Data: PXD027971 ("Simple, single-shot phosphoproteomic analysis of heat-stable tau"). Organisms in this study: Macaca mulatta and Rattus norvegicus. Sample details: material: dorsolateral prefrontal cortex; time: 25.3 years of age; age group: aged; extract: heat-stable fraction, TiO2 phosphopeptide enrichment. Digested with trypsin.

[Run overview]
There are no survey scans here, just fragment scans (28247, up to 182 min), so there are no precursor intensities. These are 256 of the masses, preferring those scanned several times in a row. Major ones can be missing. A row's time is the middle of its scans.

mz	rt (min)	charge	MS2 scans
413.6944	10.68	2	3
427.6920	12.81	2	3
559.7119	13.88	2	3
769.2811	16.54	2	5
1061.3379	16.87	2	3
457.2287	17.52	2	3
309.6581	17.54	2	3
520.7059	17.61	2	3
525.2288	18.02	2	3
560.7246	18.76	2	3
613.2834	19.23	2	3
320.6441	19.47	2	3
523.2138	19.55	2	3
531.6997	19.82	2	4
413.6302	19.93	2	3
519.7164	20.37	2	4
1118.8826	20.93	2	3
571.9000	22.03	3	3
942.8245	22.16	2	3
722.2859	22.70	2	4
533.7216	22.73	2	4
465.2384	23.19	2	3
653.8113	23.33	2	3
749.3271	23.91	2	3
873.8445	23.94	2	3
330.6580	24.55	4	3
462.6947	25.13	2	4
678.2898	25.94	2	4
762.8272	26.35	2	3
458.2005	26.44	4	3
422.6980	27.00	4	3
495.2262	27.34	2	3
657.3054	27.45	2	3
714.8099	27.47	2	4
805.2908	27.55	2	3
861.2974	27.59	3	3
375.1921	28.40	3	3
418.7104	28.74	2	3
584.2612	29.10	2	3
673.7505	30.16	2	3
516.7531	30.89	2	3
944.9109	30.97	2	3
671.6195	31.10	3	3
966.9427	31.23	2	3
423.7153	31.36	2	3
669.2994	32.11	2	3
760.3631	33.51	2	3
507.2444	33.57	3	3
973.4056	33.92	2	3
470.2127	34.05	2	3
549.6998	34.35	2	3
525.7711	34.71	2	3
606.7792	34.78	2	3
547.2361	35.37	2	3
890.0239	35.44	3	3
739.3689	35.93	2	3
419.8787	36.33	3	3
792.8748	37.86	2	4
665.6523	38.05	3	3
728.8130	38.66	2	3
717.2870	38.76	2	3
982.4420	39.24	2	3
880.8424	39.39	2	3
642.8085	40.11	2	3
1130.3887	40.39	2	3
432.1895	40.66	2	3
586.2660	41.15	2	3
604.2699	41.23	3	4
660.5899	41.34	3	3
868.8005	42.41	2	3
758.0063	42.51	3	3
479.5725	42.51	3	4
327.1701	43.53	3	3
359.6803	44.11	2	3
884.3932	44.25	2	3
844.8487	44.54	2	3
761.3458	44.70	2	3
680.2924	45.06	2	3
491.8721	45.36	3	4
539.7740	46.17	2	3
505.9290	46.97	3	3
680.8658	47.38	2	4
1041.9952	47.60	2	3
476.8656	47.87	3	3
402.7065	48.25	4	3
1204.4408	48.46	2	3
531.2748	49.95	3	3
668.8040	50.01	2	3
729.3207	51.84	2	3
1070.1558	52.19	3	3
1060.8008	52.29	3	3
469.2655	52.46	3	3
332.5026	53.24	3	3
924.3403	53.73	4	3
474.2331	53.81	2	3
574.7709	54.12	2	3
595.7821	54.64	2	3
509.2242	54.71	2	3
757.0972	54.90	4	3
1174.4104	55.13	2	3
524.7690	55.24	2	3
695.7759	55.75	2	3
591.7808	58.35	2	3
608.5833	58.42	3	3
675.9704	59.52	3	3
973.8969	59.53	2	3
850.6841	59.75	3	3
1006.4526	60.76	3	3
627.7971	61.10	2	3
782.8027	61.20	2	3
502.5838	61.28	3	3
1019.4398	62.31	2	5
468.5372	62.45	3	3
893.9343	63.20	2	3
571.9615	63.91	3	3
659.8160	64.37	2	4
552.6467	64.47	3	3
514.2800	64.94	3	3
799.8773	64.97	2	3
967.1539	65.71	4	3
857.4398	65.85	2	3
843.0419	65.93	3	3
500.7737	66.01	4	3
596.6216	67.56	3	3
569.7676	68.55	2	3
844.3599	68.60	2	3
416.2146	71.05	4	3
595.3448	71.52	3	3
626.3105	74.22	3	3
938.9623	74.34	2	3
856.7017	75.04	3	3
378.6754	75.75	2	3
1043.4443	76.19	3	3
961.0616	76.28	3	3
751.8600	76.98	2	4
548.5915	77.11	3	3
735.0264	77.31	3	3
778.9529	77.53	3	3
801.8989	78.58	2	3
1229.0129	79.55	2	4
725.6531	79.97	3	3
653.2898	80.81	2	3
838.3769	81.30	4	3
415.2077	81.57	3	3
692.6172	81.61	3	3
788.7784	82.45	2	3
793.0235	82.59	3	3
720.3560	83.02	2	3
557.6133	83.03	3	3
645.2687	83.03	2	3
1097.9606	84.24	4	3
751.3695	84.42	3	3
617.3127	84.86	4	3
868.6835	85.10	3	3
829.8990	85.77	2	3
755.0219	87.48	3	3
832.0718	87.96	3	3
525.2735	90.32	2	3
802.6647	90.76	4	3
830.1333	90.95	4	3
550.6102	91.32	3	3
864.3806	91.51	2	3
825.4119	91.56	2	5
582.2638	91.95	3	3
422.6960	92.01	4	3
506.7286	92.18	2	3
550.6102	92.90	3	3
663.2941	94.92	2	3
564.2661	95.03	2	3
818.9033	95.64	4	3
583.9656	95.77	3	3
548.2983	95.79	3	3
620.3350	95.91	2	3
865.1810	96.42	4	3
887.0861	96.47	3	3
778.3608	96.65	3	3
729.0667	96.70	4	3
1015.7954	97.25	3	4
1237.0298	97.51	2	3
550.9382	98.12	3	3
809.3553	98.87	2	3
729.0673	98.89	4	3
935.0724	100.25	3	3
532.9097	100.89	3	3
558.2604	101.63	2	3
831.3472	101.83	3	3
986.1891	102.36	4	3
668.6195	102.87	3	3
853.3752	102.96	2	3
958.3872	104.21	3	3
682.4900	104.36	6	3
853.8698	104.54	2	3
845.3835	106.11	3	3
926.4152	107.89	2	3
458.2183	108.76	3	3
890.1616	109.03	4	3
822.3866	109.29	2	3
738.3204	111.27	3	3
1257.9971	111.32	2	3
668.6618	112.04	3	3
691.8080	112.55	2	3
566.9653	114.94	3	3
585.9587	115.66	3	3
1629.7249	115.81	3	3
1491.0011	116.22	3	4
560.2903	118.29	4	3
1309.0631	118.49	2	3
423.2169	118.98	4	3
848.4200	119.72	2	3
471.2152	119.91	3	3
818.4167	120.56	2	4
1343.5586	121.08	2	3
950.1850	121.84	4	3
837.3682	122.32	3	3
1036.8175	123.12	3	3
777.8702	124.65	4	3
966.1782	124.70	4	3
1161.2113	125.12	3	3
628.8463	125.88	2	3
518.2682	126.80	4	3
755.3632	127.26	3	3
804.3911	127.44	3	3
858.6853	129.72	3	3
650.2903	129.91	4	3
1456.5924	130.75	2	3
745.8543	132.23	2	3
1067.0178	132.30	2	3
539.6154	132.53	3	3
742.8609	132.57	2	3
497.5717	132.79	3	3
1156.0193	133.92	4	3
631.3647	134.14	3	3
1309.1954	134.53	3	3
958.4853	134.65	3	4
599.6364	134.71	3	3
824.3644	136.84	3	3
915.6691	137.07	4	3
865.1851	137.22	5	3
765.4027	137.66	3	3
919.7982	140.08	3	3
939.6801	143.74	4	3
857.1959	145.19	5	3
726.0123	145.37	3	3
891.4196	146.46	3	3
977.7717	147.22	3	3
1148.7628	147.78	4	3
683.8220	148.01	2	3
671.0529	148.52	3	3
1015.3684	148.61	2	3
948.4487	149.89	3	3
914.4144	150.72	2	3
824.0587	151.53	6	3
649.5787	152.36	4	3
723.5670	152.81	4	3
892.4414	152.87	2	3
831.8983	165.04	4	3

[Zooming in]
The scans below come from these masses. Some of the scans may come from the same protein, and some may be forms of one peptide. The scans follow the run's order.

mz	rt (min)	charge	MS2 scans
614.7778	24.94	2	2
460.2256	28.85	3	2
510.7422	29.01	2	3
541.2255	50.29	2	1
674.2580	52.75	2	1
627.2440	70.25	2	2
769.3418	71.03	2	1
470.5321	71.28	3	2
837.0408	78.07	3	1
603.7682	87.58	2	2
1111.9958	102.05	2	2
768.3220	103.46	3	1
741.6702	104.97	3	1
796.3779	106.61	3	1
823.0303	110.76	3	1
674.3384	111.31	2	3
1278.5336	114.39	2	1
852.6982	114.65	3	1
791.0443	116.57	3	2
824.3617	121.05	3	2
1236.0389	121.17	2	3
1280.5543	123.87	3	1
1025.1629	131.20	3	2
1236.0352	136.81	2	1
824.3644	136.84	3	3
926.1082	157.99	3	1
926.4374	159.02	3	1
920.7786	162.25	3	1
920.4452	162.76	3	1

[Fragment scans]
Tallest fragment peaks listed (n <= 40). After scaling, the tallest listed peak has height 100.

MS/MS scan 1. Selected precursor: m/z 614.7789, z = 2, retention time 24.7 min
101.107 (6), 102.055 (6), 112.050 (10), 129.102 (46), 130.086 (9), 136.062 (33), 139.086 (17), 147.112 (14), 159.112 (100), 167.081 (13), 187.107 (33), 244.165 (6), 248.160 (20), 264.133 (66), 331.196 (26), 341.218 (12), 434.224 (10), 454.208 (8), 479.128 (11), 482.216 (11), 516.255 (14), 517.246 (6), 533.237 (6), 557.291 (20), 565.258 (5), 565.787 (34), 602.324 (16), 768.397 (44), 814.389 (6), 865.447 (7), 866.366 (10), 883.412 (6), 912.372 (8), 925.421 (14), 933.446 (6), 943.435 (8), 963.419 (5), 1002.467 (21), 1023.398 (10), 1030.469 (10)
Peaks accounted for: 147.11: y1 +K; 248.16: y2 +T; 434.22: y4 +GE; 933.45: y8; 129.10: y1-H2O; 130.09: y1-NH3; 1002.47: y9-H3PO4; 883.41: b8-H3PO4; 101.11: a1; 565.79: precursor-H3PO4++; 102.06: immonium E
Hits:
1. KS(+79.97)EEQIGETK (almost certain, 99%)
Source protein: Ankyrin 2 (ANK2, F7H4E8)

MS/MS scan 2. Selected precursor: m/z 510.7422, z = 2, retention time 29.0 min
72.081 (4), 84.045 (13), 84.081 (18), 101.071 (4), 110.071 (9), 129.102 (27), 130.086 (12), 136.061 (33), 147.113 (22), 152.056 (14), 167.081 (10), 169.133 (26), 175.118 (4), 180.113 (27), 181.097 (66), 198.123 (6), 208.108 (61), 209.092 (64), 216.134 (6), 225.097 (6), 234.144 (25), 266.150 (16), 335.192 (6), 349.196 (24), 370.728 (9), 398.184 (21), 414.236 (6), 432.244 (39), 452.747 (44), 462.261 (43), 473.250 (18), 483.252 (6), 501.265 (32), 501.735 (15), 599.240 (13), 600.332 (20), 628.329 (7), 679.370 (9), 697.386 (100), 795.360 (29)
Peaks accounted for: 147.11: y1 +K; 234.14: y2 +S; 335.19: y3 +T; 432.24: y4 +P; 599.24: y5 +S(+79.97); 795.36: y7 +PV; 398.18: y7++; 129.10: y1-H2O; 130.09: y1-NH3; 216.13: y2-H2O; 414.24: y4-H2O; 501.27: y5-H3PO4; 600.33: y6-H3PO4; 697.39: y7-H3PO4; 349.20: y7-H3PO4++; 208.11: b2-H2O; 209.09: b2-NH3; 101.07: a1; 198.12: a2; 501.74: precursor-H2O++; 72.08: immonium V; 84.05: immonium Q-NH3; 84.08: immonium K-NH3
Hits:
1. QPPVS(+79.97)PTSK (almost certain, 99%)
Source protein: Ankyrin 2 (ANK2, F7H4E8)

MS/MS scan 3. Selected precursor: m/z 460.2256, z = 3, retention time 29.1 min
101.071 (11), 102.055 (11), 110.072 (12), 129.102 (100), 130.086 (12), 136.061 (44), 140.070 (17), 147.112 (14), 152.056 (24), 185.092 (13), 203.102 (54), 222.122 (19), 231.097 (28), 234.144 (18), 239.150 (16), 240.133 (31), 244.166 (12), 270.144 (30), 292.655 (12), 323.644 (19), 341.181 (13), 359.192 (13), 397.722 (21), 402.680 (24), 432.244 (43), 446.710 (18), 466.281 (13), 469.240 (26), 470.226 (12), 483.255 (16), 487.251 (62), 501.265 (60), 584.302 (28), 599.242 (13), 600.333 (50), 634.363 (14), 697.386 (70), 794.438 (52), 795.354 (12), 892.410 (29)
Against scan 2, this peptide measures about 358.19 Da heavier. Recurring here: scan 2's y1, y2, y4 and y5.
Peaks accounted for: 147.11: y1 +K; 234.14: y2 +S; 432.24: y4 +PT; 599.24: y5 +S(+79.97); 892.41: y8 +PPV; 446.71: y8++; 231.10: b2 +TE; 359.19: b3 +K; 487.25: b4 +Q; 584.30: b5 +P; 292.66: b5++; 341.18: b6++ +P; 129.10: y1-H2O; 130.09: y1-NH3; 501.27: y5-H3PO4; 600.33: y6-H3PO4; 697.39: y7-H3PO4; 794.44: y8-H3PO4; 397.72: y8-H3PO4++; 469.24: b4-H2O; 470.23: b4-NH3; 203.10: a2; 483.26: int. EKQP; 101.07: immonium Q; 102.06: immonium E
Hits:
1. TEKQPPVS(+79.97)PTSK (almost certain, 99%)
Source protein: Ankyrin 2 (ANK2, F7H4E8)

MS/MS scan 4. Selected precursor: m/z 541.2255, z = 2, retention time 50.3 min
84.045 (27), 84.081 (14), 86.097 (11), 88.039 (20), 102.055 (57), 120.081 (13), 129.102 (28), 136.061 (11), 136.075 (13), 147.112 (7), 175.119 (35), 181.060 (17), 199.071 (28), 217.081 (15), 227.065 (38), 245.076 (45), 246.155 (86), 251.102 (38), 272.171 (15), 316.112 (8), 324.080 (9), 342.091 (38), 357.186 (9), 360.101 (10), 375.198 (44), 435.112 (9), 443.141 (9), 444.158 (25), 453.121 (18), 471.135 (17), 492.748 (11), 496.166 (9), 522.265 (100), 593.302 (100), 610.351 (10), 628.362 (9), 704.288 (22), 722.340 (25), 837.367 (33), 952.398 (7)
Peaks accounted for: 175.12: y1 +R; 246.16: y2 +A; 375.20: y3 +E; 522.27: y4 +F; 593.30: y5 +A; 722.34: y6 +E; 837.37: y7 +D; 952.40: y8 +D; 245.08: b2 +ED; 360.10: b3 +D; 357.19: y3-H2O; 227.07: b2-H2O; 342.09: b3-H2O; 471.14: b4-H2O; 102.06: a1; 217.08: a2; 316.11: int. DEA; 84.05: immonium E-H2O; 88.04: immonium D; 120.08: immonium F
Hits:
1. EDDEAFEAR (almost certain, 99%)
Source protein: Ankyrin 2 (ANK2, F7H4E8)

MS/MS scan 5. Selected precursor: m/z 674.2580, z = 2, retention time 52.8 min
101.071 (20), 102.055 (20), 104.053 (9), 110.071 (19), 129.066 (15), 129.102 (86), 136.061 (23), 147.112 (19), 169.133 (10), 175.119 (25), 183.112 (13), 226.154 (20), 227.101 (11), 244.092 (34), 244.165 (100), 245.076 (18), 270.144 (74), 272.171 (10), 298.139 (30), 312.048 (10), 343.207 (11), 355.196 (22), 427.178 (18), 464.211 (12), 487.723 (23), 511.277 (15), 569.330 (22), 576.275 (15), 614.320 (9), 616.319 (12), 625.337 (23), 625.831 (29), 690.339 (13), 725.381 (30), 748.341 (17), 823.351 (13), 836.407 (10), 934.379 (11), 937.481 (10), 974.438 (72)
Peaks accounted for: 147.11: y1 +K; 244.17: y2 +P; 569.33: y5 +PVE; 823.35: y7 +SS(+79.97); 129.10: y1-H2O; 226.15: y2-H2O; 355.20: y3-H2O; 725.38: y7-H3PO4; 934.38: y8-H2O; 298.14: b3-H3PO4; 427.18: b4-H3PO4; 102.06: immonium E
Hits:
1. DS(+79.97)LESS(+79.97)PVEPK (more likely than not, 80%)
2. DS(+79.97)LES(+79.97)SPVEPK (less likely, 15%)
Positional isomers that this scan does not fully resolve.
Source protein: Ankyrin 2 (ANK2, F7H4E8)

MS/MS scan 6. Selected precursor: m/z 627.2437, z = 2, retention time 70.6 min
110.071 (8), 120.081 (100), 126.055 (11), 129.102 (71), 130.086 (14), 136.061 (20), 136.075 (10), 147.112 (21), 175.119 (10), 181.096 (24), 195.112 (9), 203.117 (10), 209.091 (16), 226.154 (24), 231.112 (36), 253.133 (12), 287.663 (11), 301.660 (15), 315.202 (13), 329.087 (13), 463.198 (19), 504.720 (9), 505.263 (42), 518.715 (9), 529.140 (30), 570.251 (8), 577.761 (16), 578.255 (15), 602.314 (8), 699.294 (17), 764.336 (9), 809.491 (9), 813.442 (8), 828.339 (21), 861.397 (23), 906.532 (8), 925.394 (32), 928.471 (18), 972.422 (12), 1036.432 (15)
Peaks accounted for: 147.11: y1 +K; 570.25: y4 +EM(+15.99)F; 699.29: y5 +E; 828.34: y6 +E; 925.39: y7 +P; 463.20: y7++; 329.09: b2 +FT(+79.97); 129.10: y1-H2O; 130.09: y1-NH3; 764.34: y6-CH4SO; 861.40: y7-CH4SO; 504.72: y8-H3PO4++; 231.11: b2-H3PO4; 578.26: precursor-H3PO4++; 120.08: immonium F
Hits:
1. FT(+79.97)PEEEM(+15.99)FK (almost certain, 99%)
Source protein: Ankyrin 2 (ANK2, F7H4E8)

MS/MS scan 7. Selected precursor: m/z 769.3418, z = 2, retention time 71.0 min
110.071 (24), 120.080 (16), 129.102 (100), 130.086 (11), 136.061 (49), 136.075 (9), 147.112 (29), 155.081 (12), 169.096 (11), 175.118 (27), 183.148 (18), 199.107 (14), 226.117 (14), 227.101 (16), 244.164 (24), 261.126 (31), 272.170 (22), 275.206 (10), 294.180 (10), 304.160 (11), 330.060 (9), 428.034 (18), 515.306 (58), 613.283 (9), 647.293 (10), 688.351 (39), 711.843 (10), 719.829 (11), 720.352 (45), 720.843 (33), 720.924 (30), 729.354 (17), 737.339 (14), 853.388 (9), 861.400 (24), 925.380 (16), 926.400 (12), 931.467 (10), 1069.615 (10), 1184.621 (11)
Compared with scan 6, the neutral mass is about 284.20 Da heavier. Shared peaks include that scan's y1 and y7. Shifted by that mass: that scan's b2 to 613.28 (b4 here).
Peaks accounted for: 147.11: y1 +K; 294.18: y2 +F; 925.38: y7; 613.28: b4; 129.10: y1-H2O; 130.09: y1-NH3; 861.40: y7-CH4SO; 515.31: b4-H3PO4; 647.29: b10-H3PO4++; 720.35: precursor-H3PO4++; 737.34: precursor-CH4SO++; 120.08: immonium F
Hits:
1. KRFT(+79.97)PEEEM(+15.99)FK (highly likely, 90%)
Source protein: Ankyrin 2 (ANK2, F7H4E8)

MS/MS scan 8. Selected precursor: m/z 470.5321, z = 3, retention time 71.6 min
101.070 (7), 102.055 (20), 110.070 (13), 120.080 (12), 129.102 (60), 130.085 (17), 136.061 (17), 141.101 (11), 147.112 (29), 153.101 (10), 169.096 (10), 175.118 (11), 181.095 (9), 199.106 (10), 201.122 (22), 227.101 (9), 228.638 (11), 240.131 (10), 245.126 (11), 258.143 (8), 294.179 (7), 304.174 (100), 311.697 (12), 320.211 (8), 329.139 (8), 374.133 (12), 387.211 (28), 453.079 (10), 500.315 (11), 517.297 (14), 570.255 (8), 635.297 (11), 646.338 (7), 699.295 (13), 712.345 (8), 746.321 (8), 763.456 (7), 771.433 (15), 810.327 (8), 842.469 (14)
Relative to scan 6, the neutral mass is about 156.10 Da heavier. Recurring here: that scan's y1, y4 and y5.
Peaks accounted for: 147.11: y1 +K; 294.18: y2 +F; 570.26: y4 +EM(+15.99); 699.30: y5 +E; 304.17: b2 +RF; 129.10: y1-H2O; 130.09: y1-NH3; 635.30: y5-CH4SO; 810.33: y6-H2O; 387.21: b3-H3PO4; 102.06: immonium E; 120.08: immonium F
Hits:
1. RFT(+79.97)PEEEM(+15.99)FK (almost certain, 99%)
Source protein: Ankyrin 2 (ANK2, F7H4E8)

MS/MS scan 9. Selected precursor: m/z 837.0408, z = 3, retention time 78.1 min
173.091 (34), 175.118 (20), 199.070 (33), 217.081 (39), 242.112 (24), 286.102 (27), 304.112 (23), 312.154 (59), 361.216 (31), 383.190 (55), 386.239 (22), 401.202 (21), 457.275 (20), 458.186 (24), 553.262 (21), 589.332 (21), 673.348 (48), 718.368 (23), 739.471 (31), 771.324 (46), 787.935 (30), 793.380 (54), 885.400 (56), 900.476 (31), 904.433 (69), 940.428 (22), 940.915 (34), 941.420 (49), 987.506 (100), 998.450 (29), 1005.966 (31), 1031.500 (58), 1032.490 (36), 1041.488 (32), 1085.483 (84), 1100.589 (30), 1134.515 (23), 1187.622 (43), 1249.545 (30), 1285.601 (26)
Peaks accounted for: 175.12: y1 +R; 361.22: y3 +VS; 589.33: y5 +LD; 718.37: y6 +E; 904.43: y8 +GE; 1134.52: y10 +TE; 1249.55: y11 +D; 217.08: b2 +ES; 401.20: b4 +LA; 885.40: y16-H3PO4++; 1005.97: y18-H3PO4++; 1041.49: y19-H3PO4++; 199.07: b2-H2O; 312.15: b3-H2O; 383.19: b4-H2O
Hits:
1. ESLALQGS(+79.97)HEKDTEGEELDVSR (almost certain, 99%)
Source protein: Ankyrin 2 (ANK2, F7H4E8)

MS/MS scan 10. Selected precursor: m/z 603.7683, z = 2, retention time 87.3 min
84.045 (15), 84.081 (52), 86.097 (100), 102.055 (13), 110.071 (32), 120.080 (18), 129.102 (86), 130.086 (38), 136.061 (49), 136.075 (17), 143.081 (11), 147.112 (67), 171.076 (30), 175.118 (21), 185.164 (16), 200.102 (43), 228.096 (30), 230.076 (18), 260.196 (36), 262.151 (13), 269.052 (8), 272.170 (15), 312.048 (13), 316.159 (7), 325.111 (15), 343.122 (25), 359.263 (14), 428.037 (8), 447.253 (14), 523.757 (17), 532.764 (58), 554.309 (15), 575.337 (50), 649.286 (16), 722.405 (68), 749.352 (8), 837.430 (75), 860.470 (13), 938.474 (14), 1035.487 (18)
Peaks accounted for: 147.11: y1 +K; 260.20: y2 +I; 359.26: y3 +V; 575.34: y5 +SE; 722.41: y6 +F; 837.43: y7 +D; 938.47: y8 +T; 269.05: b2 +TS(+79.97); 129.10: y1-H2O; 130.09: y1-NH3; 171.08: b2-H3PO4; 84.05: immonium E-H2O; 84.08: immonium K-NH3; 86.10: immonium L/I; 102.06: immonium E; 120.08: immonium F
Hits:
1. TS(+79.97)TDFSEVIK (more likely than not, 80%)
2. T(+79.97)STDFSEVIK (less likely, 15%)
Positional isomers that this scan does not fully resolve.
Source protein: Ankyrin 2 (ANK2, F7H4E8)

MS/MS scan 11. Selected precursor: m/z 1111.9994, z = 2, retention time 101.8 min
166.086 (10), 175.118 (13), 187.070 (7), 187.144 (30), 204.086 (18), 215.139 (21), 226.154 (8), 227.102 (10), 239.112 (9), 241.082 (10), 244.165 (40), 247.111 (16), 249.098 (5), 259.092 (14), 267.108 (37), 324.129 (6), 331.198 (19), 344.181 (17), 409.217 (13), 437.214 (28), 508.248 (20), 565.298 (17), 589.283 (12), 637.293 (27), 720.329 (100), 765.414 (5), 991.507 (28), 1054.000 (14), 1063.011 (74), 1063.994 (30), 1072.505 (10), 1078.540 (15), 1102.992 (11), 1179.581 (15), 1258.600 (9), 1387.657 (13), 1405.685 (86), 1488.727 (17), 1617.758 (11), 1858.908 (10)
Peaks accounted for: 244.17: y2 +PK; 331.20: y3 +S; 565.30: y5 +SF; 765.41: y7 +SL; 991.51: y9 +PE; 1078.54: y10 +S; 1179.58: y11 +T; 1405.69: y13 +PE; 267.11: b2 +HE; 324.13: b3 +G; 437.21: b4 +L; 508.25: b5 +A; 637.29: b6 +E; 226.15: y2-H2O; 1387.66: y13-H2O; 1488.73: y14-H3PO4; 1617.76: y15-H3PO4; 1858.91: y18-H3PO4; 249.10: b2-H2O; 720.33: b7-H3PO4; 239.11: a2; 409.22: a4; 1063.01: precursor-H3PO4++; 1102.99: precursor-H2O++; 187.07: int. EG; 227.10: int. PE
Hits:
1. HEGLAET(+79.97)PETSPESLSFSPK (almost certain, 99%)
Source protein: Ankyrin 2 (ANK2, F7H4E8)

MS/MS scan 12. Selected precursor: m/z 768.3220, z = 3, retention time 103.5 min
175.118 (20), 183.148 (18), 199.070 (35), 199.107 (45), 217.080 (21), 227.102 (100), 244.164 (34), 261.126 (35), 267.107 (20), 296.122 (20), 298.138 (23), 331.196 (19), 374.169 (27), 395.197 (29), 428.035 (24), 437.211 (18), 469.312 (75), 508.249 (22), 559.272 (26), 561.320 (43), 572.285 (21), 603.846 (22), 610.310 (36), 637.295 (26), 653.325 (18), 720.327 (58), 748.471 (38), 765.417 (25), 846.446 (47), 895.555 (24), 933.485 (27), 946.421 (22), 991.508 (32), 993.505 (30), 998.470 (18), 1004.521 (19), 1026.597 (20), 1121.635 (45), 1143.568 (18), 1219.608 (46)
Relative to scan 11, this peptide measures about 79.96 Da heavier. Recurring here: scan 11's b2, b4, b5, b6, y2, y3, y7 and y9.
Peaks accounted for: 244.16: y2 +PK; 331.20: y3 +S; 765.42: y7; 991.51: y9 +PE; 267.11: b2 +HE; 437.21: b4 +GL; 508.25: b5 +A; 637.30: b6 +E; 720.33: b7-H3PO4; 946.42: b9-H3PO4
Hits:
1. HEGLAET(+79.97)PETS(+79.97)PESLSFSPK (highly likely, 85%)
2. HEGLAET(+79.97)PET(+79.97)SPESLSFSPK (less likely, 10%)
Positional isomers that this scan does not fully resolve.
Source protein: Ankyrin 2 (ANK2, F7H4E8)

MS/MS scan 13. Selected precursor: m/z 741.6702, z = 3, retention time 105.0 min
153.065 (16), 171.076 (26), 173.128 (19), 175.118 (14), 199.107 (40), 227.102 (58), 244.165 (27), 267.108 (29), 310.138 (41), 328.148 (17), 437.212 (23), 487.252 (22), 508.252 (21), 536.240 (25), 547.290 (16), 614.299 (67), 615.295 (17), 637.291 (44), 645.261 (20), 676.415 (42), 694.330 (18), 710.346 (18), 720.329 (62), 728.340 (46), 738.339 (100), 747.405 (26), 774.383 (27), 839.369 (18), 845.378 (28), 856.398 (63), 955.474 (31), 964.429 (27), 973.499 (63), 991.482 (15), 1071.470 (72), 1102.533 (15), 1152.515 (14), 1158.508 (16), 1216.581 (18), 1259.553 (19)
The same neutral mass as scan 11, in a different charge state, but 3 min later. A modification may sit on another residue here, which would move the fragments between the two sites. Recurring here: scan 11's b2, b4, b5, b6 and y2.
Peaks accounted for: 244.17: y2 +PK; 645.26: y5 +SFS(+79.97); 845.38: y7 +SL; 1071.47: y9 +PE; 536.24: y9++; 1158.51: y10 +S; 1259.55: y11 +T; 267.11: b2 +HE; 437.21: b4 +GL; 508.25: b5 +A; 637.29: b6 +E; 738.34: b7 +T; 964.43: b9 +PE; 1152.52: b11 +TS; 547.29: y5-H3PO4; 747.41: y7-H3PO4; 973.50: y9-H3PO4; 487.25: y9-H3PO4++; 720.33: b7-H2O; 710.35: a7; 199.11: int. TP; 227.10: int. PE; 310.14: int. ETP-H2O; 328.15: int. ETP
Hits:
1. HEGLAETPETSPESLSFS(+79.97)PK (more likely than not, 80%)
2. HEGLAETPETSPESLS(+79.97)FSPK (less likely, 15%)
Positional isomers that this scan does not fully resolve.
Source protein: Ankyrin 2 (ANK2, F7H4E8)

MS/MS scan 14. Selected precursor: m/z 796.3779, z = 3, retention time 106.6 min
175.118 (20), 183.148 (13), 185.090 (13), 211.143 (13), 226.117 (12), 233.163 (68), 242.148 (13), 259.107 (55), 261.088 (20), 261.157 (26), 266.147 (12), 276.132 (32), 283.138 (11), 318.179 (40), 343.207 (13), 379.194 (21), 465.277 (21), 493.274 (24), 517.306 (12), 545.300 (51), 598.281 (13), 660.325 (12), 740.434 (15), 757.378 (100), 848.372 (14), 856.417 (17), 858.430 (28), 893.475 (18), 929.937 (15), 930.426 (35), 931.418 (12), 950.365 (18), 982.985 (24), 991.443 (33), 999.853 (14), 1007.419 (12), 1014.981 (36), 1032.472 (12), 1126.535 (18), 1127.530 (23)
Peaks accounted for: 175.12: y1 +R; 343.21: y3 +PA; 545.30: y5 +TT; 660.33: y6 +D; 757.38: y7 +P; 379.19: y7++; 858.43: y8 +T; 261.16: b2 +IF; 318.18: b3 +G; 1126.54: y11-H2O; 1127.53: y11-NH3; 856.42: y16-H3PO4++; 929.94: y17-H3PO4++; 1014.98: y19-H3PO4++; 233.16: a2
Hits:
1. IFGLM(+15.99)VDRQS(+79.97)QGTTPDTTPAR (more likely than not, 65%)
2. IFGLM(+15.99)VDRQSQGT(+79.97)TPDTTPAR (less likely, 20%)
Positional isomers that this scan does not fully resolve.
Source protein: Ankyrin 2 (ANK2, F7H4E8)

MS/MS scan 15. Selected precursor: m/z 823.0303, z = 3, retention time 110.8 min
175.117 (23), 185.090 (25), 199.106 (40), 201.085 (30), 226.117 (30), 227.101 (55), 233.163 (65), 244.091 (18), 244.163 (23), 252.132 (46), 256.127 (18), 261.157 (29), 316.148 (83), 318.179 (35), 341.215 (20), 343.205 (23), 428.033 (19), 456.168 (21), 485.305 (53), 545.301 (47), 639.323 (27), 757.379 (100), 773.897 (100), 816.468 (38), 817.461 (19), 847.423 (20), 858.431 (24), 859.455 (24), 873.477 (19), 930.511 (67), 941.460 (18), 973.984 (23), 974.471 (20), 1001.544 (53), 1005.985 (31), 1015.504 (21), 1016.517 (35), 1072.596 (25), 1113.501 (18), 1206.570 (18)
Peaks accounted for: 175.12: y1 +R; 343.21: y3 +PA; 545.30: y5 +TT; 757.38: y7 +PD; 858.43: y8 +T; 261.16: b2 +IF; 318.18: b3 +G; 941.46: y9-H3PO4; 233.16: a2
Hits:
1. IFGLM(+15.99)VDRQS(+79.97)QGT(+79.97)TPDTTPAR (about even, 55%)
2. IFGLM(+15.99)VDRQS(+79.97)QGTT(+79.97)PDTTPAR (less likely, 30%)
Positional isomers that this scan does not fully resolve.
Source protein: Ankyrin 2 (ANK2, F7H4E8)

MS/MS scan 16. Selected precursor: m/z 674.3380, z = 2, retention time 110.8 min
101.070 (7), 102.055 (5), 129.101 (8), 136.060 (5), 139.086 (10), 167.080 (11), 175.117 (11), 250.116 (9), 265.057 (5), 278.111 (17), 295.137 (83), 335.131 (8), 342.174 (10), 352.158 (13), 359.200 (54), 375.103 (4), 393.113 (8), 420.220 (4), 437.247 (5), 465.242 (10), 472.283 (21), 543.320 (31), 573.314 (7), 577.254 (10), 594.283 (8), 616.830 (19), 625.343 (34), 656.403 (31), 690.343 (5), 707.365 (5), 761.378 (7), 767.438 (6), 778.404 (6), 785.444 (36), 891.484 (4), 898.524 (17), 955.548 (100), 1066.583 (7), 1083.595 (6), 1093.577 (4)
Peaks accounted for: 175.12: y1 +R; 359.20: y3 +PS; 472.28: y4 +L; 543.32: y5 +A; 656.40: y6 +L; 785.44: y7 +E; 898.52: y8 +L; 955.55: y9 +G; 1083.60: y10 +Q; 265.06: b2 +S(+79.97)P; 393.11: b3 +Q; 342.17: y3-NH3; 767.44: y7-H2O; 1066.58: y10-NH3; 167.08: b2-H3PO4; 295.14: b3-H3PO4; 375.10: b3-H2O; 352.16: b4-H3PO4; 465.24: b5-H3PO4; 594.28: b6-H3PO4; 707.37: b7-H3PO4; 778.40: b8-H3PO4; 891.48: b9-H3PO4; 625.34: precursor-H3PO4++; 101.07: immonium Q; 102.06: immonium E
Hits:
1. S(+79.97)PQGLELALPSR (almost certain, 99%)
Source protein: Ankyrin 2 (ANK2, F7H4E8)

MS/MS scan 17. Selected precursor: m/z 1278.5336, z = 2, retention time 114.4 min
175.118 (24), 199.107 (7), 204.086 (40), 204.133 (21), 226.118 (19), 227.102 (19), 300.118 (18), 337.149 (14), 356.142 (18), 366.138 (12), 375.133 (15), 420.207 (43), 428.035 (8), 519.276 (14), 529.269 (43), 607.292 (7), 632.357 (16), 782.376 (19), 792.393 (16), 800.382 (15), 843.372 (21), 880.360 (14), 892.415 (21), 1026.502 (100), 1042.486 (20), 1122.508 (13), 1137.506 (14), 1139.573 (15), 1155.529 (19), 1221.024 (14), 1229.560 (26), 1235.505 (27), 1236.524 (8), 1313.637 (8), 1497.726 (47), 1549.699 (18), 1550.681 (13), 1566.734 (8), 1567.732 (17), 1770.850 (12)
Peaks accounted for: 204.13: y2 +GK; 420.21: y4 +SE; 519.28: y5 +V; 632.36: y6 +L; 792.39: y7 +C(+57.02); 1026.50: y9 +PH; 1139.57: y10 +L; 1313.64: y12 +SS; 1497.73: y14 +PS; 375.13: b3 +VDC(+57.02); 1566.73: y15-H3PO4; 1770.85: y17-H3PO4; 1042.49: y20-H3PO4++; 1122.51: y21-H3PO4++; 1229.56: precursor-H3PO4++
Hits:
1. VDC(+57.02)PSEGFS(+79.97)PSSSLPHC(+57.02)LVSEGK (more likely than not, 80%)
2. VDC(+57.02)PS(+79.97)EGFSPSSSLPHC(+57.02)LVSEGK (less likely, 5%)
Positional isomers that this scan does not fully resolve.
Source protein: Ankyrin 2 (ANK2, F7H4E8)

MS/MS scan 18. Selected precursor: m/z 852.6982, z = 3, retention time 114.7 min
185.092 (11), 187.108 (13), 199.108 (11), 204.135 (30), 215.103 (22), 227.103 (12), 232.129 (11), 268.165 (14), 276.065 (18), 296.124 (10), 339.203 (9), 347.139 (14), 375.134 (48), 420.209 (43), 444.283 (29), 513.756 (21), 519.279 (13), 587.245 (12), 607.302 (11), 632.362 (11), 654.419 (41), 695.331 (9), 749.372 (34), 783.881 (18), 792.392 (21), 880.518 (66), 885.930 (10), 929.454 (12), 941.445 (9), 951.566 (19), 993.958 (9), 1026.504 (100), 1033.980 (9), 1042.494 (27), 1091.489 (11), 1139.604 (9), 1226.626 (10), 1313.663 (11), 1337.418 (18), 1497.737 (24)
Peaks accounted for: 204.14: y2 +GK; 420.21: y4 +SE; 519.28: y5 +V; 632.36: y6 +L; 792.39: y7 +C(+57.02); 929.45: y8 +H; 1026.50: y9 +P; 513.76: y9++; 1226.63: y11 +SL; 1313.66: y12 +S; 1497.74: y14 +PS; 749.37: y14++; 1091.49: y20++; 215.10: b2 +VD; 375.13: b3 +C(+57.02); 783.88: y15-H3PO4++; 885.93: y17-H3PO4++; 993.96: y19-H3PO4++; 1042.49: y20-H3PO4++; 187.11: a2; 347.14: a3; 185.09: int. PS; 276.07: int. DC(+57.02); 607.30: int. PHC(+57.02)LV
Hits:
1. VDC(+57.02)PSEGFS(+79.97)PSSSLPHC(+57.02)LVSEGK (almost certain, 99%)
Source protein: Ankyrin 2 (ANK2, F7H4E8)

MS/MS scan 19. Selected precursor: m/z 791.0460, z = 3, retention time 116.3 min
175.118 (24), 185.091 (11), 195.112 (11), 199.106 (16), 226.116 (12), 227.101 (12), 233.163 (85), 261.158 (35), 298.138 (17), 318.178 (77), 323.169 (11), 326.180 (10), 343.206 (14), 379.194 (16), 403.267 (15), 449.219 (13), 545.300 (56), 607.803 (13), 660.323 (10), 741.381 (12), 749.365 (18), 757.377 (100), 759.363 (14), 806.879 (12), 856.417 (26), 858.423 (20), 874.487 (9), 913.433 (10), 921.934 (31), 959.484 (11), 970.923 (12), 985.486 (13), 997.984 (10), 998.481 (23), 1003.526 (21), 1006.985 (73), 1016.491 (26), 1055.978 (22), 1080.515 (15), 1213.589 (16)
Peaks accounted for: 175.12: y1 +R; 343.21: y3 +PA; 545.30: y5 +TT; 660.32: y6 +D; 757.38: y7 +P; 379.19: y7++; 858.42: y8 +T; 959.48: y9 +T; 1016.49: y10 +G; 970.92: y17++; 1055.98: y19++ +GL; 261.16: b2 +IF; 318.18: b3 +G; 326.18: y3-NH3; 998.48: y10-H2O; 749.37: y14-H3PO4++; 806.88: y15-H3PO4++; 856.42: y16-H3PO4++; 921.93: y17-H3PO4++; 1006.99: y19-H3PO4++; 1080.52: y20-H3PO4++; 233.16: a2; 199.11: int. TP; 449.22: int. FGLM
Hits:
1. IFGLMVDRQS(+79.97)QGTTPDTTPAR (almost certain, 98%)
Source protein: Ankyrin 2 (ANK2, F7H4E8)

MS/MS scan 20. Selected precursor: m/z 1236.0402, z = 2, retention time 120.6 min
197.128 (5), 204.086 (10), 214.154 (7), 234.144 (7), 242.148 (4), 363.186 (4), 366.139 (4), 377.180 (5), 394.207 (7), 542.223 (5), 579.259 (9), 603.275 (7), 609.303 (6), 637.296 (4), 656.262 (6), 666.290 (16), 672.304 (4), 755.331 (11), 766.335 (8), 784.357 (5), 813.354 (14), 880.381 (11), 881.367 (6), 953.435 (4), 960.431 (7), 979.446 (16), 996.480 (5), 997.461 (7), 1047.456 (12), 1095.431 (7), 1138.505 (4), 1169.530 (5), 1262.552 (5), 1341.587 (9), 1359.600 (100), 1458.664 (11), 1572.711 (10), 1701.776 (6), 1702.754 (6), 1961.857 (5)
Peaks accounted for: 234.14: y2 +SK; 363.19: y3 +E; 579.26: y5 +SE; 666.29: y6 +S; 813.35: y7 +F; 960.43: y8 +F; 1047.46: y9 +S; 1262.55: y11 +SQ; 1359.60: y12 +P; 1458.66: y13 +V; 1572.71: y14 +N; 1961.86: y17 +PYE; 242.15: b2 +QI; 1341.59: y12-H2O; 1095.43: b9-NH3; 214.15: a2; 197.13: int. VP; 603.28: int. PYENV
Hits:
1. QITS(+79.97)PYENVPSQSFFSSEESK (more likely than not, 80%)
2. QIT(+79.97)SPYENVPSQSFFSSEESK (less likely, 15%)
Positional isomers that this scan does not fully resolve.
Source protein: Ankyrin 2 (ANK2, F7H4E8)

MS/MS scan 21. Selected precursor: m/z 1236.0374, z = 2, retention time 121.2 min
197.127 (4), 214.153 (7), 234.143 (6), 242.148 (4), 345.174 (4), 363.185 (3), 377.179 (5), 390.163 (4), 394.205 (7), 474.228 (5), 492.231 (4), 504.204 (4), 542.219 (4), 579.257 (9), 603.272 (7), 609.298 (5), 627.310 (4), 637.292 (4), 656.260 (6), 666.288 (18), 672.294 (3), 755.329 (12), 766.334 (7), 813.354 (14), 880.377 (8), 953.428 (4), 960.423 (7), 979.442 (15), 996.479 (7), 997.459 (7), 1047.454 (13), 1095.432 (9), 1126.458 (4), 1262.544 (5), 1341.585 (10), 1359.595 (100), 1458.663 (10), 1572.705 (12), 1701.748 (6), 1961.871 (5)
Peaks accounted for: 234.14: y2 +SK; 363.19: y3 +E; 492.23: y4 +E; 579.26: y5 +S; 666.29: y6 +S; 813.35: y7 +F; 960.42: y8 +F; 1047.45: y9 +S; 1262.54: y11 +SQ; 1359.60: y12 +P; 1458.66: y13 +V; 1572.71: y14 +N; 1701.75: y15 +E; 1961.87: y17 +PY; 242.15: b2 +QI; 345.17: y3-H2O; 1341.59: y12-H2O; 1095.43: b9-NH3; 214.15: a2; 197.13: int. VP; 390.16: int. PYE; 504.20: int. PYEN; 603.27: int. PYENV
Hits:
1. QITS(+79.97)PYENVPSQSFFSSEESK (more likely than not, 80%)
2. QIT(+79.97)SPYENVPSQSFFSSEESK (less likely, 15%)
Positional isomers that this scan does not fully resolve.
Source protein: Ankyrin 2 (ANK2, F7H4E8)

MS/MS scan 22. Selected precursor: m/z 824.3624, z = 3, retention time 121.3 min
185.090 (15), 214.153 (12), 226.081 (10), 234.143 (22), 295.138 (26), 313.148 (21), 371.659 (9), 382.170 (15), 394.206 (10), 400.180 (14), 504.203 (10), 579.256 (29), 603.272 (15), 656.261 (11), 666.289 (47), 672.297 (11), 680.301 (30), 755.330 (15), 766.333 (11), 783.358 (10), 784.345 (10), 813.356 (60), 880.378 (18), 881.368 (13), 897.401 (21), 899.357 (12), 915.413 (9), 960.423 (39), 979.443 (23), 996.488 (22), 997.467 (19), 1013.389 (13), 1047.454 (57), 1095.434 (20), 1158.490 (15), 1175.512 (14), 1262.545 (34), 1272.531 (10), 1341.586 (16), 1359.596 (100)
Peaks accounted for: 234.14: y2 +SK; 579.26: y5 +SEE; 666.29: y6 +S; 813.36: y7 +F; 960.42: y8 +F; 1047.45: y9 +S; 1175.51: y10 +Q; 1262.55: y11 +S; 1359.60: y12 +P; 680.30: y12++; 1013.39: b8; 1158.49: y10-NH3; 1341.59: y12-H2O; 915.41: b8-H3PO4; 1095.43: b9-NH3; 214.15: a2; 185.09: int. PS; 295.14: int. PSQ-H2O; 313.15: int. PSQ; 400.18: int. PSQS; 504.20: int. PYEN; 603.27: int. PYENV
Hits:
1. QITS(+79.97)PYENVPSQSFFSSEESK (highly likely, 85%)
2. QIT(+79.97)SPYENVPSQSFFSSEESK (less likely, 10%)
Positional isomers that this scan does not fully resolve.
Source protein: Ankyrin 2 (ANK2, F7H4E8)

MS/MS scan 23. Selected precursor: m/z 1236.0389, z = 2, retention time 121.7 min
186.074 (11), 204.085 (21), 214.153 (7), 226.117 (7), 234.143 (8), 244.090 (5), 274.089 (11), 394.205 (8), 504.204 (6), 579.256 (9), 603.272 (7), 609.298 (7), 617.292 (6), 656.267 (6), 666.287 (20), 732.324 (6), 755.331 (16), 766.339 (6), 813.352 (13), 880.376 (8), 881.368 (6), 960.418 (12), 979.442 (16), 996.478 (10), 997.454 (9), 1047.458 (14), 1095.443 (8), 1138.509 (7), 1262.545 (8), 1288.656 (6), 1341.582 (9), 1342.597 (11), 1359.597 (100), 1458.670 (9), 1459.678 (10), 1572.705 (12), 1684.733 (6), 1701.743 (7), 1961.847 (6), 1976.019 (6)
The same neutral mass as scan 22, in a different charge state and at about the same time. The peaks in common include scan 22's y2, y5, y6, y7, y8, y9, y11 and y12.
Peaks accounted for: 234.14: y2 +SK; 579.26: y5 +SEE; 666.29: y6 +S; 813.35: y7 +F; 960.42: y8 +F; 1047.46: y9 +S; 1262.55: y11 +SQ; 1359.60: y12 +P; 1458.67: y13 +V; 1572.71: y14 +N; 1701.74: y15 +E; 1961.85: y17 +PY; 1341.58: y12-H2O; 1684.73: y15-NH3; 1095.44: b9-NH3; 214.15: a2; 244.09: int. EN; 504.20: int. PYEN; 603.27: int. PYENV; 1459.68: y13 isotope
Hits:
1. QITS(+79.97)PYENVPSQSFFSSEESK (highly likely, 85%)
2. QIT(+79.97)SPYENVPSQSFFSSEESK (less likely, 15%)
Positional isomers that this scan does not fully resolve.
Source protein: Ankyrin 2 (ANK2, F7H4E8)

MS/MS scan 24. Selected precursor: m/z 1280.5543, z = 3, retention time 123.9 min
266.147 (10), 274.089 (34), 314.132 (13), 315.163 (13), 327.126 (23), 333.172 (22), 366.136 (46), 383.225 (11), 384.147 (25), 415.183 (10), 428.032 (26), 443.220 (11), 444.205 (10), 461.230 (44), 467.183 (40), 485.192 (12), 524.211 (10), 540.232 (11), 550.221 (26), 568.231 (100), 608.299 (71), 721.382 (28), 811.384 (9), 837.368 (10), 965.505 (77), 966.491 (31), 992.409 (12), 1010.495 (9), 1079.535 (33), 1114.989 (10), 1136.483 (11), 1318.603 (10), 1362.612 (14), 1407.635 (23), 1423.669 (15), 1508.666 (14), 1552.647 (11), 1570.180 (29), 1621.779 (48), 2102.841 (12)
Peaks accounted for: 333.17: y3 +EGK; 461.23: y4 +Q; 608.30: y5 +F; 721.38: y6 +L; 965.51: y8 +PF; 1079.54: y9 +N; 1423.67: y12 +SEQ; 1621.78: y14 +PT; 811.38: y14++; 315.16: y3-H2O; 443.22: y4-H2O; 444.21: y4-NH3; 1318.60: y11-H2O; 327.13: b3-NH3; 384.15: b4-NH3; 485.19: b5-NH3; 314.13: int. PDT
Hits:
1. QSQGTT(+79.97)PDTT(+79.97)PARTPTEEGTPTSEQNPFLFQEGK at M+2 (less likely, 15%)
2. QSQGTT(+79.97)PDTTPART(+79.97)PTEEGTPTSEQNPFLFQEGK at M+2 (less likely, 10%)
3. QSQGTTPDTT(+79.97)PART(+79.97)PTEEGTPTSEQNPFLFQEGK at M+2 (less likely, 5%)
4. QSQGTT(+79.97)PDTTPARTPTEEGT(+79.97)PTSEQNPFLFQEGK at M+2 (less likely, 5%)
Positional isomers that this scan does not fully resolve.
Source protein: Ankyrin 2 (ANK2, F7H4E8), if the peptide is right

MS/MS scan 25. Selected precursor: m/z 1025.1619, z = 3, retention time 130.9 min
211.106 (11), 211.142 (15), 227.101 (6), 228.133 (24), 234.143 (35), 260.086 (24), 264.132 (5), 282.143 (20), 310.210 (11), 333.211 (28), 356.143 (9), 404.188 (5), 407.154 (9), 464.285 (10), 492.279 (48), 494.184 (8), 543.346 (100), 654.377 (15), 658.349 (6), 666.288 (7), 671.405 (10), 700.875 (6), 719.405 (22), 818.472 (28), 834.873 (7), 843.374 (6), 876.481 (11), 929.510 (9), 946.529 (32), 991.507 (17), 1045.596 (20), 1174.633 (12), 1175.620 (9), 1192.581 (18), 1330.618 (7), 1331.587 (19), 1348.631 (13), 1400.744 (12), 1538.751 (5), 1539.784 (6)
Peaks accounted for: 234.14: y2 +SK; 333.21: y3 +V; 543.35: y5 +PI; 671.41: y6 +Q; 818.47: y7 +F; 946.53: y8 +Q; 1045.60: y9 +V; 1174.63: y10 +E; 1400.74: y12 +PE; 700.88: y12++; 228.13: b2 +VQ; 719.41: b7; 654.38: y6-NH3; 929.51: y8-NH3; 211.11: b2-NH3; 211.14: int. PL; 227.10: int. PE; 264.13: int. PPS-H2O; 282.14: int. PPS; 310.21: int. PIV; 356.14: int. PEE; 404.19: int. QFQ; 492.28: int. PPSPL
Hits:
1. VQPPSPLPSSIDSNSS(+79.97)PEEVQFQPIVSK (about even, 45%)
2. VQPPSPLPSSIDSNS(+79.97)SPEEVQFQPIVSK (less likely, 10%)
3. VQPPSPLPSSIDS(+79.97)NSSPEEVQFQPIVSK (less likely, 10%)
4. VQPPSPLPSS(+79.97)IDSNSSPEEVQFQPIVSK (less likely, 10%)
Positional isomers that this scan does not fully resolve.
Source protein: Ankyrin 2 (ANK2, F7H4E8), if the peptide is right

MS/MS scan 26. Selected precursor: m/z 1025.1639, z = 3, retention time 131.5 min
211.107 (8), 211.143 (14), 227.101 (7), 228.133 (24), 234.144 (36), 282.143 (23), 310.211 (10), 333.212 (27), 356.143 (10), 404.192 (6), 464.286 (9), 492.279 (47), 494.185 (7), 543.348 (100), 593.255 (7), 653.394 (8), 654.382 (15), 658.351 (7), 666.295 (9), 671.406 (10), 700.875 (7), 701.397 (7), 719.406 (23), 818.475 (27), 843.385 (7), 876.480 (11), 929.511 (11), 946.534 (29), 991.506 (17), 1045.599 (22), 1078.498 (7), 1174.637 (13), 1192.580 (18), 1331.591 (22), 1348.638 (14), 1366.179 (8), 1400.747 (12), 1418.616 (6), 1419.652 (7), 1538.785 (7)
Peaks accounted for: 234.14: y2 +SK; 333.21: y3 +V; 543.35: y5 +PI; 671.41: y6 +Q; 818.48: y7 +F; 946.53: y8 +Q; 1045.60: y9 +V; 1174.64: y10 +E; 1400.75: y12 +PE; 700.88: y12++; 228.13: b2 +VQ; 719.41: b7; 653.39: y6-H2O; 654.38: y6-NH3; 929.51: y8-NH3; 211.11: b2-NH3; 701.40: b7-H2O; 211.14: int. PL; 227.10: int. PE; 282.14: int. PPS; 310.21: int. PIV; 356.14: int. PEE; 404.19: int. QFQ; 492.28: int. PPSPL
Hits:
1. VQPPSPLPSSIDSNSS(+79.97)PEEVQFQPIVSK (about even, 45%)
2. VQPPSPLPSSIDSNS(+79.97)SPEEVQFQPIVSK (less likely, 15%)
3. VQPPSPLPSSIDS(+79.97)NSSPEEVQFQPIVSK (less likely, 10%)
4. VQPPSPLPSS(+79.97)IDSNSSPEEVQFQPIVSK (less likely, 10%)
Positional isomers that this scan does not fully resolve.
Source protein: Ankyrin 2 (ANK2, F7H4E8), if the peptide is right

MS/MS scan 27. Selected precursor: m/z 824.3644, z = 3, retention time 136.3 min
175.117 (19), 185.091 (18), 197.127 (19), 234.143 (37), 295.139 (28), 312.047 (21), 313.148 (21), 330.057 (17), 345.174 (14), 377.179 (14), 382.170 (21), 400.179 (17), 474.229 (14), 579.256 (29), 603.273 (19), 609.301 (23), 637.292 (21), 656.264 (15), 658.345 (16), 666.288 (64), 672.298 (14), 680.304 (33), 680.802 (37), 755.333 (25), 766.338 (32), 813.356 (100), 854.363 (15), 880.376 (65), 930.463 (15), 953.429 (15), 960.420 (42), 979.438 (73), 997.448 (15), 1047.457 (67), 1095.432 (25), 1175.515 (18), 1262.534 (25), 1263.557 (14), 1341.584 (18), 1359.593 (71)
The same precursor as scan 22, but 15 min later. Recurring here: that scan's y6, y7, y8, y9, y10, y11, y12 and y12++.
Peaks accounted for: 234.14: y2 +SK; 579.26: y5 +SEE; 666.29: y6 +S; 813.36: y7 +F; 960.42: y8 +F; 1047.46: y9 +S; 1175.52: y10 +Q; 1262.53: y11 +S; 1359.59: y12 +P; 680.30: y12++; 345.17: y3-H2O; 1341.58: y12-H2O; 1095.43: b9-NH3; 185.09: int. PS; 197.13: int. VP; 295.14: int. PSQ-H2O; 313.15: int. PSQ; 382.17: int. SFF; 400.18: int. PSQS; 603.27: int. PYENV; 680.80: y12++ isotope
Hits:
1. QITS(+79.97)PYENVPSQSFFSSEESK (more likely than not, 65%)
2. QITSPY(+79.97)ENVPSQSFFSSEESK (less likely, 20%)
3. QIT(+79.97)SPYENVPSQSFFSSEESK (less likely, 5%)
Positional isomers that this scan does not fully resolve.
Source protein: Ankyrin 2 (ANK2, F7H4E8)

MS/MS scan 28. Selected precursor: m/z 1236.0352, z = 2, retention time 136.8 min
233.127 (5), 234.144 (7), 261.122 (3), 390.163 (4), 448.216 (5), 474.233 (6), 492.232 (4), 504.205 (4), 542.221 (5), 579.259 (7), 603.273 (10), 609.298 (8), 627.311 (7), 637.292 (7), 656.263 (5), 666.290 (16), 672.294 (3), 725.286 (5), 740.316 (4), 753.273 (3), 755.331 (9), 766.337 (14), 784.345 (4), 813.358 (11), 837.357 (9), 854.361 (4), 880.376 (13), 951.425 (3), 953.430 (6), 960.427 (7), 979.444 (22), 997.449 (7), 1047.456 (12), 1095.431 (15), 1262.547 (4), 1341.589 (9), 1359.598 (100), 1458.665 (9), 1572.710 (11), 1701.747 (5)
The same precursor as scan 23, but 15 min later. The peaks in common include that scan's y7, y8, y9, y11, y12, y13, y14 and y15.
Peaks accounted for: 234.14: y2 +SK; 492.23: y4 +EE; 579.26: y5 +S; 666.29: y6 +S; 813.36: y7 +F; 960.43: y8 +F; 1047.46: y9 +S; 1262.55: y11 +SQ; 1359.60: y12 +P; 1458.67: y13 +V; 1572.71: y14 +N; 1701.75: y15 +E; 1341.59: y12-H2O; 1095.43: b9-NH3; 233.13: int. PY-CO; 261.12: int. PY; 390.16: int. PYE; 504.21: int. PYEN; 603.27: int. PYENV
Hits:
1. QITS(+79.97)PYENVPSQSFFSSEESK (highly likely, 85%)
2. QIT(+79.97)SPYENVPSQSFFSSEESK (less likely, 10%)
Positional isomers that this scan does not fully resolve.
Source protein: Ankyrin 2 (ANK2, F7H4E8)

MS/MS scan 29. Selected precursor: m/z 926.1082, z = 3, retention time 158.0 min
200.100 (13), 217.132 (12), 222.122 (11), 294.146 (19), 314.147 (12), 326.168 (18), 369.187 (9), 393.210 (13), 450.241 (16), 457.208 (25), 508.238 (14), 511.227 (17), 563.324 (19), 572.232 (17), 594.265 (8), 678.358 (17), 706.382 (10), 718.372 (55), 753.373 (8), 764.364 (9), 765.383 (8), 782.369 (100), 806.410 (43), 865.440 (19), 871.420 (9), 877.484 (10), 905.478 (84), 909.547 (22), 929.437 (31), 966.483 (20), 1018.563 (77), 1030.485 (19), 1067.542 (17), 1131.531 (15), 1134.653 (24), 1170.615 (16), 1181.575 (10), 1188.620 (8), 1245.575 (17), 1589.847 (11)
Peaks accounted for: 294.15: y2 +M(+15.99)K; 457.21: y3 +Y; 572.23: y4 +D; 782.37: y6 +PL; 929.44: y7 +F; 1030.49: y8 +T; 1131.53: y9 +T; 1245.58: y10 +N; 200.10: b2 +AQ; 450.24: b4 +LH; 563.32: b5 +L; 678.36: b6 +D; 806.41: b7 +Q; 905.48: b8 +V; 1018.56: b9 +L; 393.21: y3-CH4SO; 508.24: y4-CH4SO; 718.37: y6-CH4SO; 764.36: y6-H2O; 865.44: y7-CH4SO; 966.48: y8-CH4SO; 1181.58: y10-CH4SO; 1188.62: b11-H3PO4; 877.48: a8; 326.17: int. PLD
Hits:
1. AQLHLDQVLTS(+79.97)PFNTTFPLDYM(+15.99)K at M+1 (more likely than not, 70%)
2. AQIHLDQVITS(+79.97)PFNTTFPLDYM(+15.99)K at M+1 (less likely, 25%)
3. AQLHLDQVLT(+79.97)SPFNTTFPLDYM(+15.99)K at M+1 (less likely, 5%)
Source protein: Ankyrin 2 (ANK2, F7H4E8)

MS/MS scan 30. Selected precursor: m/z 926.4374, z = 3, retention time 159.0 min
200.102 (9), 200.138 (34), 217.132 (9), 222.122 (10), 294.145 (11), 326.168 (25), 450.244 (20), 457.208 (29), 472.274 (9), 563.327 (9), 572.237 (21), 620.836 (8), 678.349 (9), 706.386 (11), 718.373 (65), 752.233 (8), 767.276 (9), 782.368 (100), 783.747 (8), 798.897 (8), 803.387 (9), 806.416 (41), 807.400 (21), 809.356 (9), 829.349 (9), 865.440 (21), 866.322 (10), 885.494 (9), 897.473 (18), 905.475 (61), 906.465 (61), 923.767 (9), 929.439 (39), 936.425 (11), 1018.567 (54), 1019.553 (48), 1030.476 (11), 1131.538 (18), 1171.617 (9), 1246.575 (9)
Peaks accounted for: 294.15: y2 +M(+15.99)K; 457.21: y3 +Y; 572.24: y4 +D; 782.37: y6 +PL; 929.44: y7 +F; 1030.48: y8 +T; 1131.54: y9 +T; 200.10: b2 +AQ; 450.24: b4 +LH; 563.33: b5 +L; 678.35: b6 +D; 806.42: b7 +Q; 905.48: b8 +V; 1018.57: b9 +L; 718.37: y6-CH4SO; 865.44: y7-CH4SO; 326.17: int. PLD
Hits:
1. AQLHLDQVLTS(+79.97)PFNTTFPLDYM(+15.99)K at M+2 (more likely than not, 75%)
2. AQLHLDQVLT(+79.97)SPFN(+0.98)TTFPLDYM(+15.99)K at M+1 (less likely, 15%)
3. AQLHLDQVLT(+79.97)SPFNTTFPLDYM(+15.99)K at M+2 (less likely, 5%)
Source protein: Ankyrin 2 (ANK2, F7H4E8)

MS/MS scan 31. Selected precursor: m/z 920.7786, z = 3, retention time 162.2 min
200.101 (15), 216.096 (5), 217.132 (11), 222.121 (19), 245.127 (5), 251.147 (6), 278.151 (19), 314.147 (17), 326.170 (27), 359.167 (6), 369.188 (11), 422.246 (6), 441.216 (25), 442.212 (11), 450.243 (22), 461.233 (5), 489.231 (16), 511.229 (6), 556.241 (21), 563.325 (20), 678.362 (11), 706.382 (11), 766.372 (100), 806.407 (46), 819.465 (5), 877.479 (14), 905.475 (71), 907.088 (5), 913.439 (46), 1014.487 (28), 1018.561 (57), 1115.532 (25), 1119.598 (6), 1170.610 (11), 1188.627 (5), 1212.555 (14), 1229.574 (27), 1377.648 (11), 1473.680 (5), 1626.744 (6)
Peaks accounted for: 278.15: y2 +MK; 441.22: y3 +Y; 556.24: y4 +D; 766.37: y6 +PL; 913.44: y7 +F; 1014.49: y8 +T; 1115.53: y9 +T; 1229.57: y10 +N; 200.10: b2 +AQ; 450.24: b4 +LH; 563.33: b5 +L; 806.41: b7 +DQ; 905.48: b8 +V; 1018.56: b9 +L; 1119.60: b10 +T; 1212.56: y10-NH3; 1188.63: b11-H3PO4; 1626.74: b14-H2O; 422.25: a4; 877.48: a8; 216.10: int. NT; 217.13: int. PF-CO; 245.13: int. PF; 251.15: int. LH; 326.17: int. PLD; 359.17: int. PFN; 489.23: int. PLDY
Hits:
1. AQLHLDQVLTS(+79.97)PFNTTFPLDYMK at M+1 (more likely than not, 70%)
2. AQIHLDQVITS(+79.97)PFNTTFPLDYMK at M+1 (less likely, 25%)
Leucine and isoleucine cannot be told apart here.
Source protein: Ankyrin 2 (ANK2, F7H4E8)

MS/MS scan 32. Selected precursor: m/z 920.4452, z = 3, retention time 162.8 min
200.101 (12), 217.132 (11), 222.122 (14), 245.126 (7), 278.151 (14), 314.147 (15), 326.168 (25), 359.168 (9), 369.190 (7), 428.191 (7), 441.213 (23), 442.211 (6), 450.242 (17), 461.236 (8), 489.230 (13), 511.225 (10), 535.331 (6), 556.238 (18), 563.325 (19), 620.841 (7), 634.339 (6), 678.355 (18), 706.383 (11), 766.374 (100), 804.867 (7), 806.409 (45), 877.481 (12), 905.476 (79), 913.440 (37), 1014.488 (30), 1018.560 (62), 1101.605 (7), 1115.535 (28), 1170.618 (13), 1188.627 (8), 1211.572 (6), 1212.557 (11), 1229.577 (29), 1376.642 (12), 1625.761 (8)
Peaks accounted for: 278.15: y2 +MK; 441.21: y3 +Y; 556.24: y4 +D; 766.37: y6 +PL; 913.44: y7 +F; 1014.49: y8 +T; 1115.54: y9 +T; 1229.58: y10 +N; 1376.64: y11 +F; 200.10: b2 +AQ; 450.24: b4 +LH; 563.33: b5 +L; 678.36: b6 +D; 806.41: b7 +Q; 905.48: b8 +V; 1018.56: b9 +L; 1211.57: y10-H2O; 1212.56: y10-NH3; 1101.61: b10-H2O; 1188.63: b11-H3PO4; 535.33: a5; 877.48: a8; 217.13: int. PF-CO; 245.13: int. PF; 326.17: int. PLD; 359.17: int. PFN; 489.23: int. PLDY
Hits:
1. AQLHLDQVLTS(+79.97)PFNTTFPLDYMK (about even, 45%)
2. AQIHLDQVITS(+79.97)PFNTTFPLDYMK (about even, 45%)
3. AQLHLDQVLT(+79.97)SPFNTTFPLDYMK (less likely, 5%)
Source protein: Ankyrin 2 (ANK2, F7H4E8)

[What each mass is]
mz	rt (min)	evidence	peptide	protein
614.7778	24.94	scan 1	KS(+79.97)EEQIGETK	ANK2
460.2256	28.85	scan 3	TEKQPPVS(+79.97)PTSK	ANK2
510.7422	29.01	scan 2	QPPVS(+79.97)PTSK	ANK2
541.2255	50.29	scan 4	EDDEAFEAR	ANK2
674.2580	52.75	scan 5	DS(+79.97)LESS(+79.97)PVEPK (site uncertain)	ANK2
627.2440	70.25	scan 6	FT(+79.97)PEEEM(+15.99)FK	ANK2
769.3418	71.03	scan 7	KRFT(+79.97)PEEEM(+15.99)FK	ANK2
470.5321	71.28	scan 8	RFT(+79.97)PEEEM(+15.99)FK	ANK2
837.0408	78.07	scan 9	ESLALQGS(+79.97)HEKDTEGEELDVSR	ANK2
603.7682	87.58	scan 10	TS(+79.97)TDFSEVIK (site uncertain)	ANK2
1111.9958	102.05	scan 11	HEGLAET(+79.97)PETSPESLSFSPK	ANK2
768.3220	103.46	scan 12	HEGLAET(+79.97)PETS(+79.97)PESLSFSPK (site uncertain)	ANK2
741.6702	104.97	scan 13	HEGLAETPETSPESLSFS(+79.97)PK (site uncertain)	ANK2
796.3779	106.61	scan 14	IFGLM(+15.99)VDRQS(+79.97)QGTTPDTTPAR (site uncertain)	ANK2
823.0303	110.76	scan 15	IFGLM(+15.99)VDRQS(+79.97)QGT(+79.97)TPDTTPAR (site uncertain)	ANK2
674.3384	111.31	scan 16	S(+79.97)PQGLELALPSR	ANK2
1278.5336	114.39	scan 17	VDC(+57.02)PSEGFS(+79.97)PSSSLPHC(+57.02)LVSEGK (site uncertain)	ANK2
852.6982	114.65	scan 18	VDC(+57.02)PSEGFS(+79.97)PSSSLPHC(+57.02)LVSEGK	ANK2
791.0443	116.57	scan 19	IFGLMVDRQS(+79.97)QGTTPDTTPAR	ANK2
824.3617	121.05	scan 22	QITS(+79.97)PYENVPSQSFFSSEESK (site uncertain)	ANK2
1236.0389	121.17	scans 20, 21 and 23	QITS(+79.97)PYENVPSQSFFSSEESK (site uncertain)	ANK2
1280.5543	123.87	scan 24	QSQGTT(+79.97)PDTT(+79.97)PARTPTEEGTPTSEQNPFLFQEGK at M+2 (only a guess)	ANK2, if the peptide is right
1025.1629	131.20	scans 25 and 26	VQPPSPLPSSIDSNSS(+79.97)PEEVQFQPIVSK (only a guess)	ANK2, if the peptide is right
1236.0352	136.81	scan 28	QITS(+79.97)PYENVPSQSFFSSEESK (site uncertain)	ANK2
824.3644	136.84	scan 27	QITS(+79.97)PYENVPSQSFFSSEESK (site uncertain)	ANK2
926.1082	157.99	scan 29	AQLHLDQVLTS(+79.97)PFNTTFPLDYM(+15.99)K at M+1 (site uncertain)	ANK2
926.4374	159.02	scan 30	AQLHLDQVLTS(+79.97)PFNTTFPLDYM(+15.99)K at M+2 (modification uncertain)	ANK2
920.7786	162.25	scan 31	AQLHLDQVLTS(+79.97)PFNTTFPLDYMK at M+1 (I or L uncertain)	ANK2
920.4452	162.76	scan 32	AQLHLDQVLTS(+79.97)PFNTTFPLDYMK (site uncertain)	ANK2

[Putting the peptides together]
- Scans 1, 2, 3, 4, 5, 6, 7, 8, 9, 10, 11, 12, 13, 14, 15, 16, 17, 18, 19, 20, 21, 22, 23, 27, 28, 29, 30, 31 and 32: 16 peptides of Ankyrin 2 (ANK2, F7H4E8). These scans cover residues 1965-1976, 2128-2137, 2158-2180, 2229-2258, 2401-2412, 2463-2473, 2576-2586, 2806-2827, 2833-2855, 2919-2939, 3046-3054 and 3062-3082 of its 4045 residues. Scans 24, 25 and 26 may belong here too.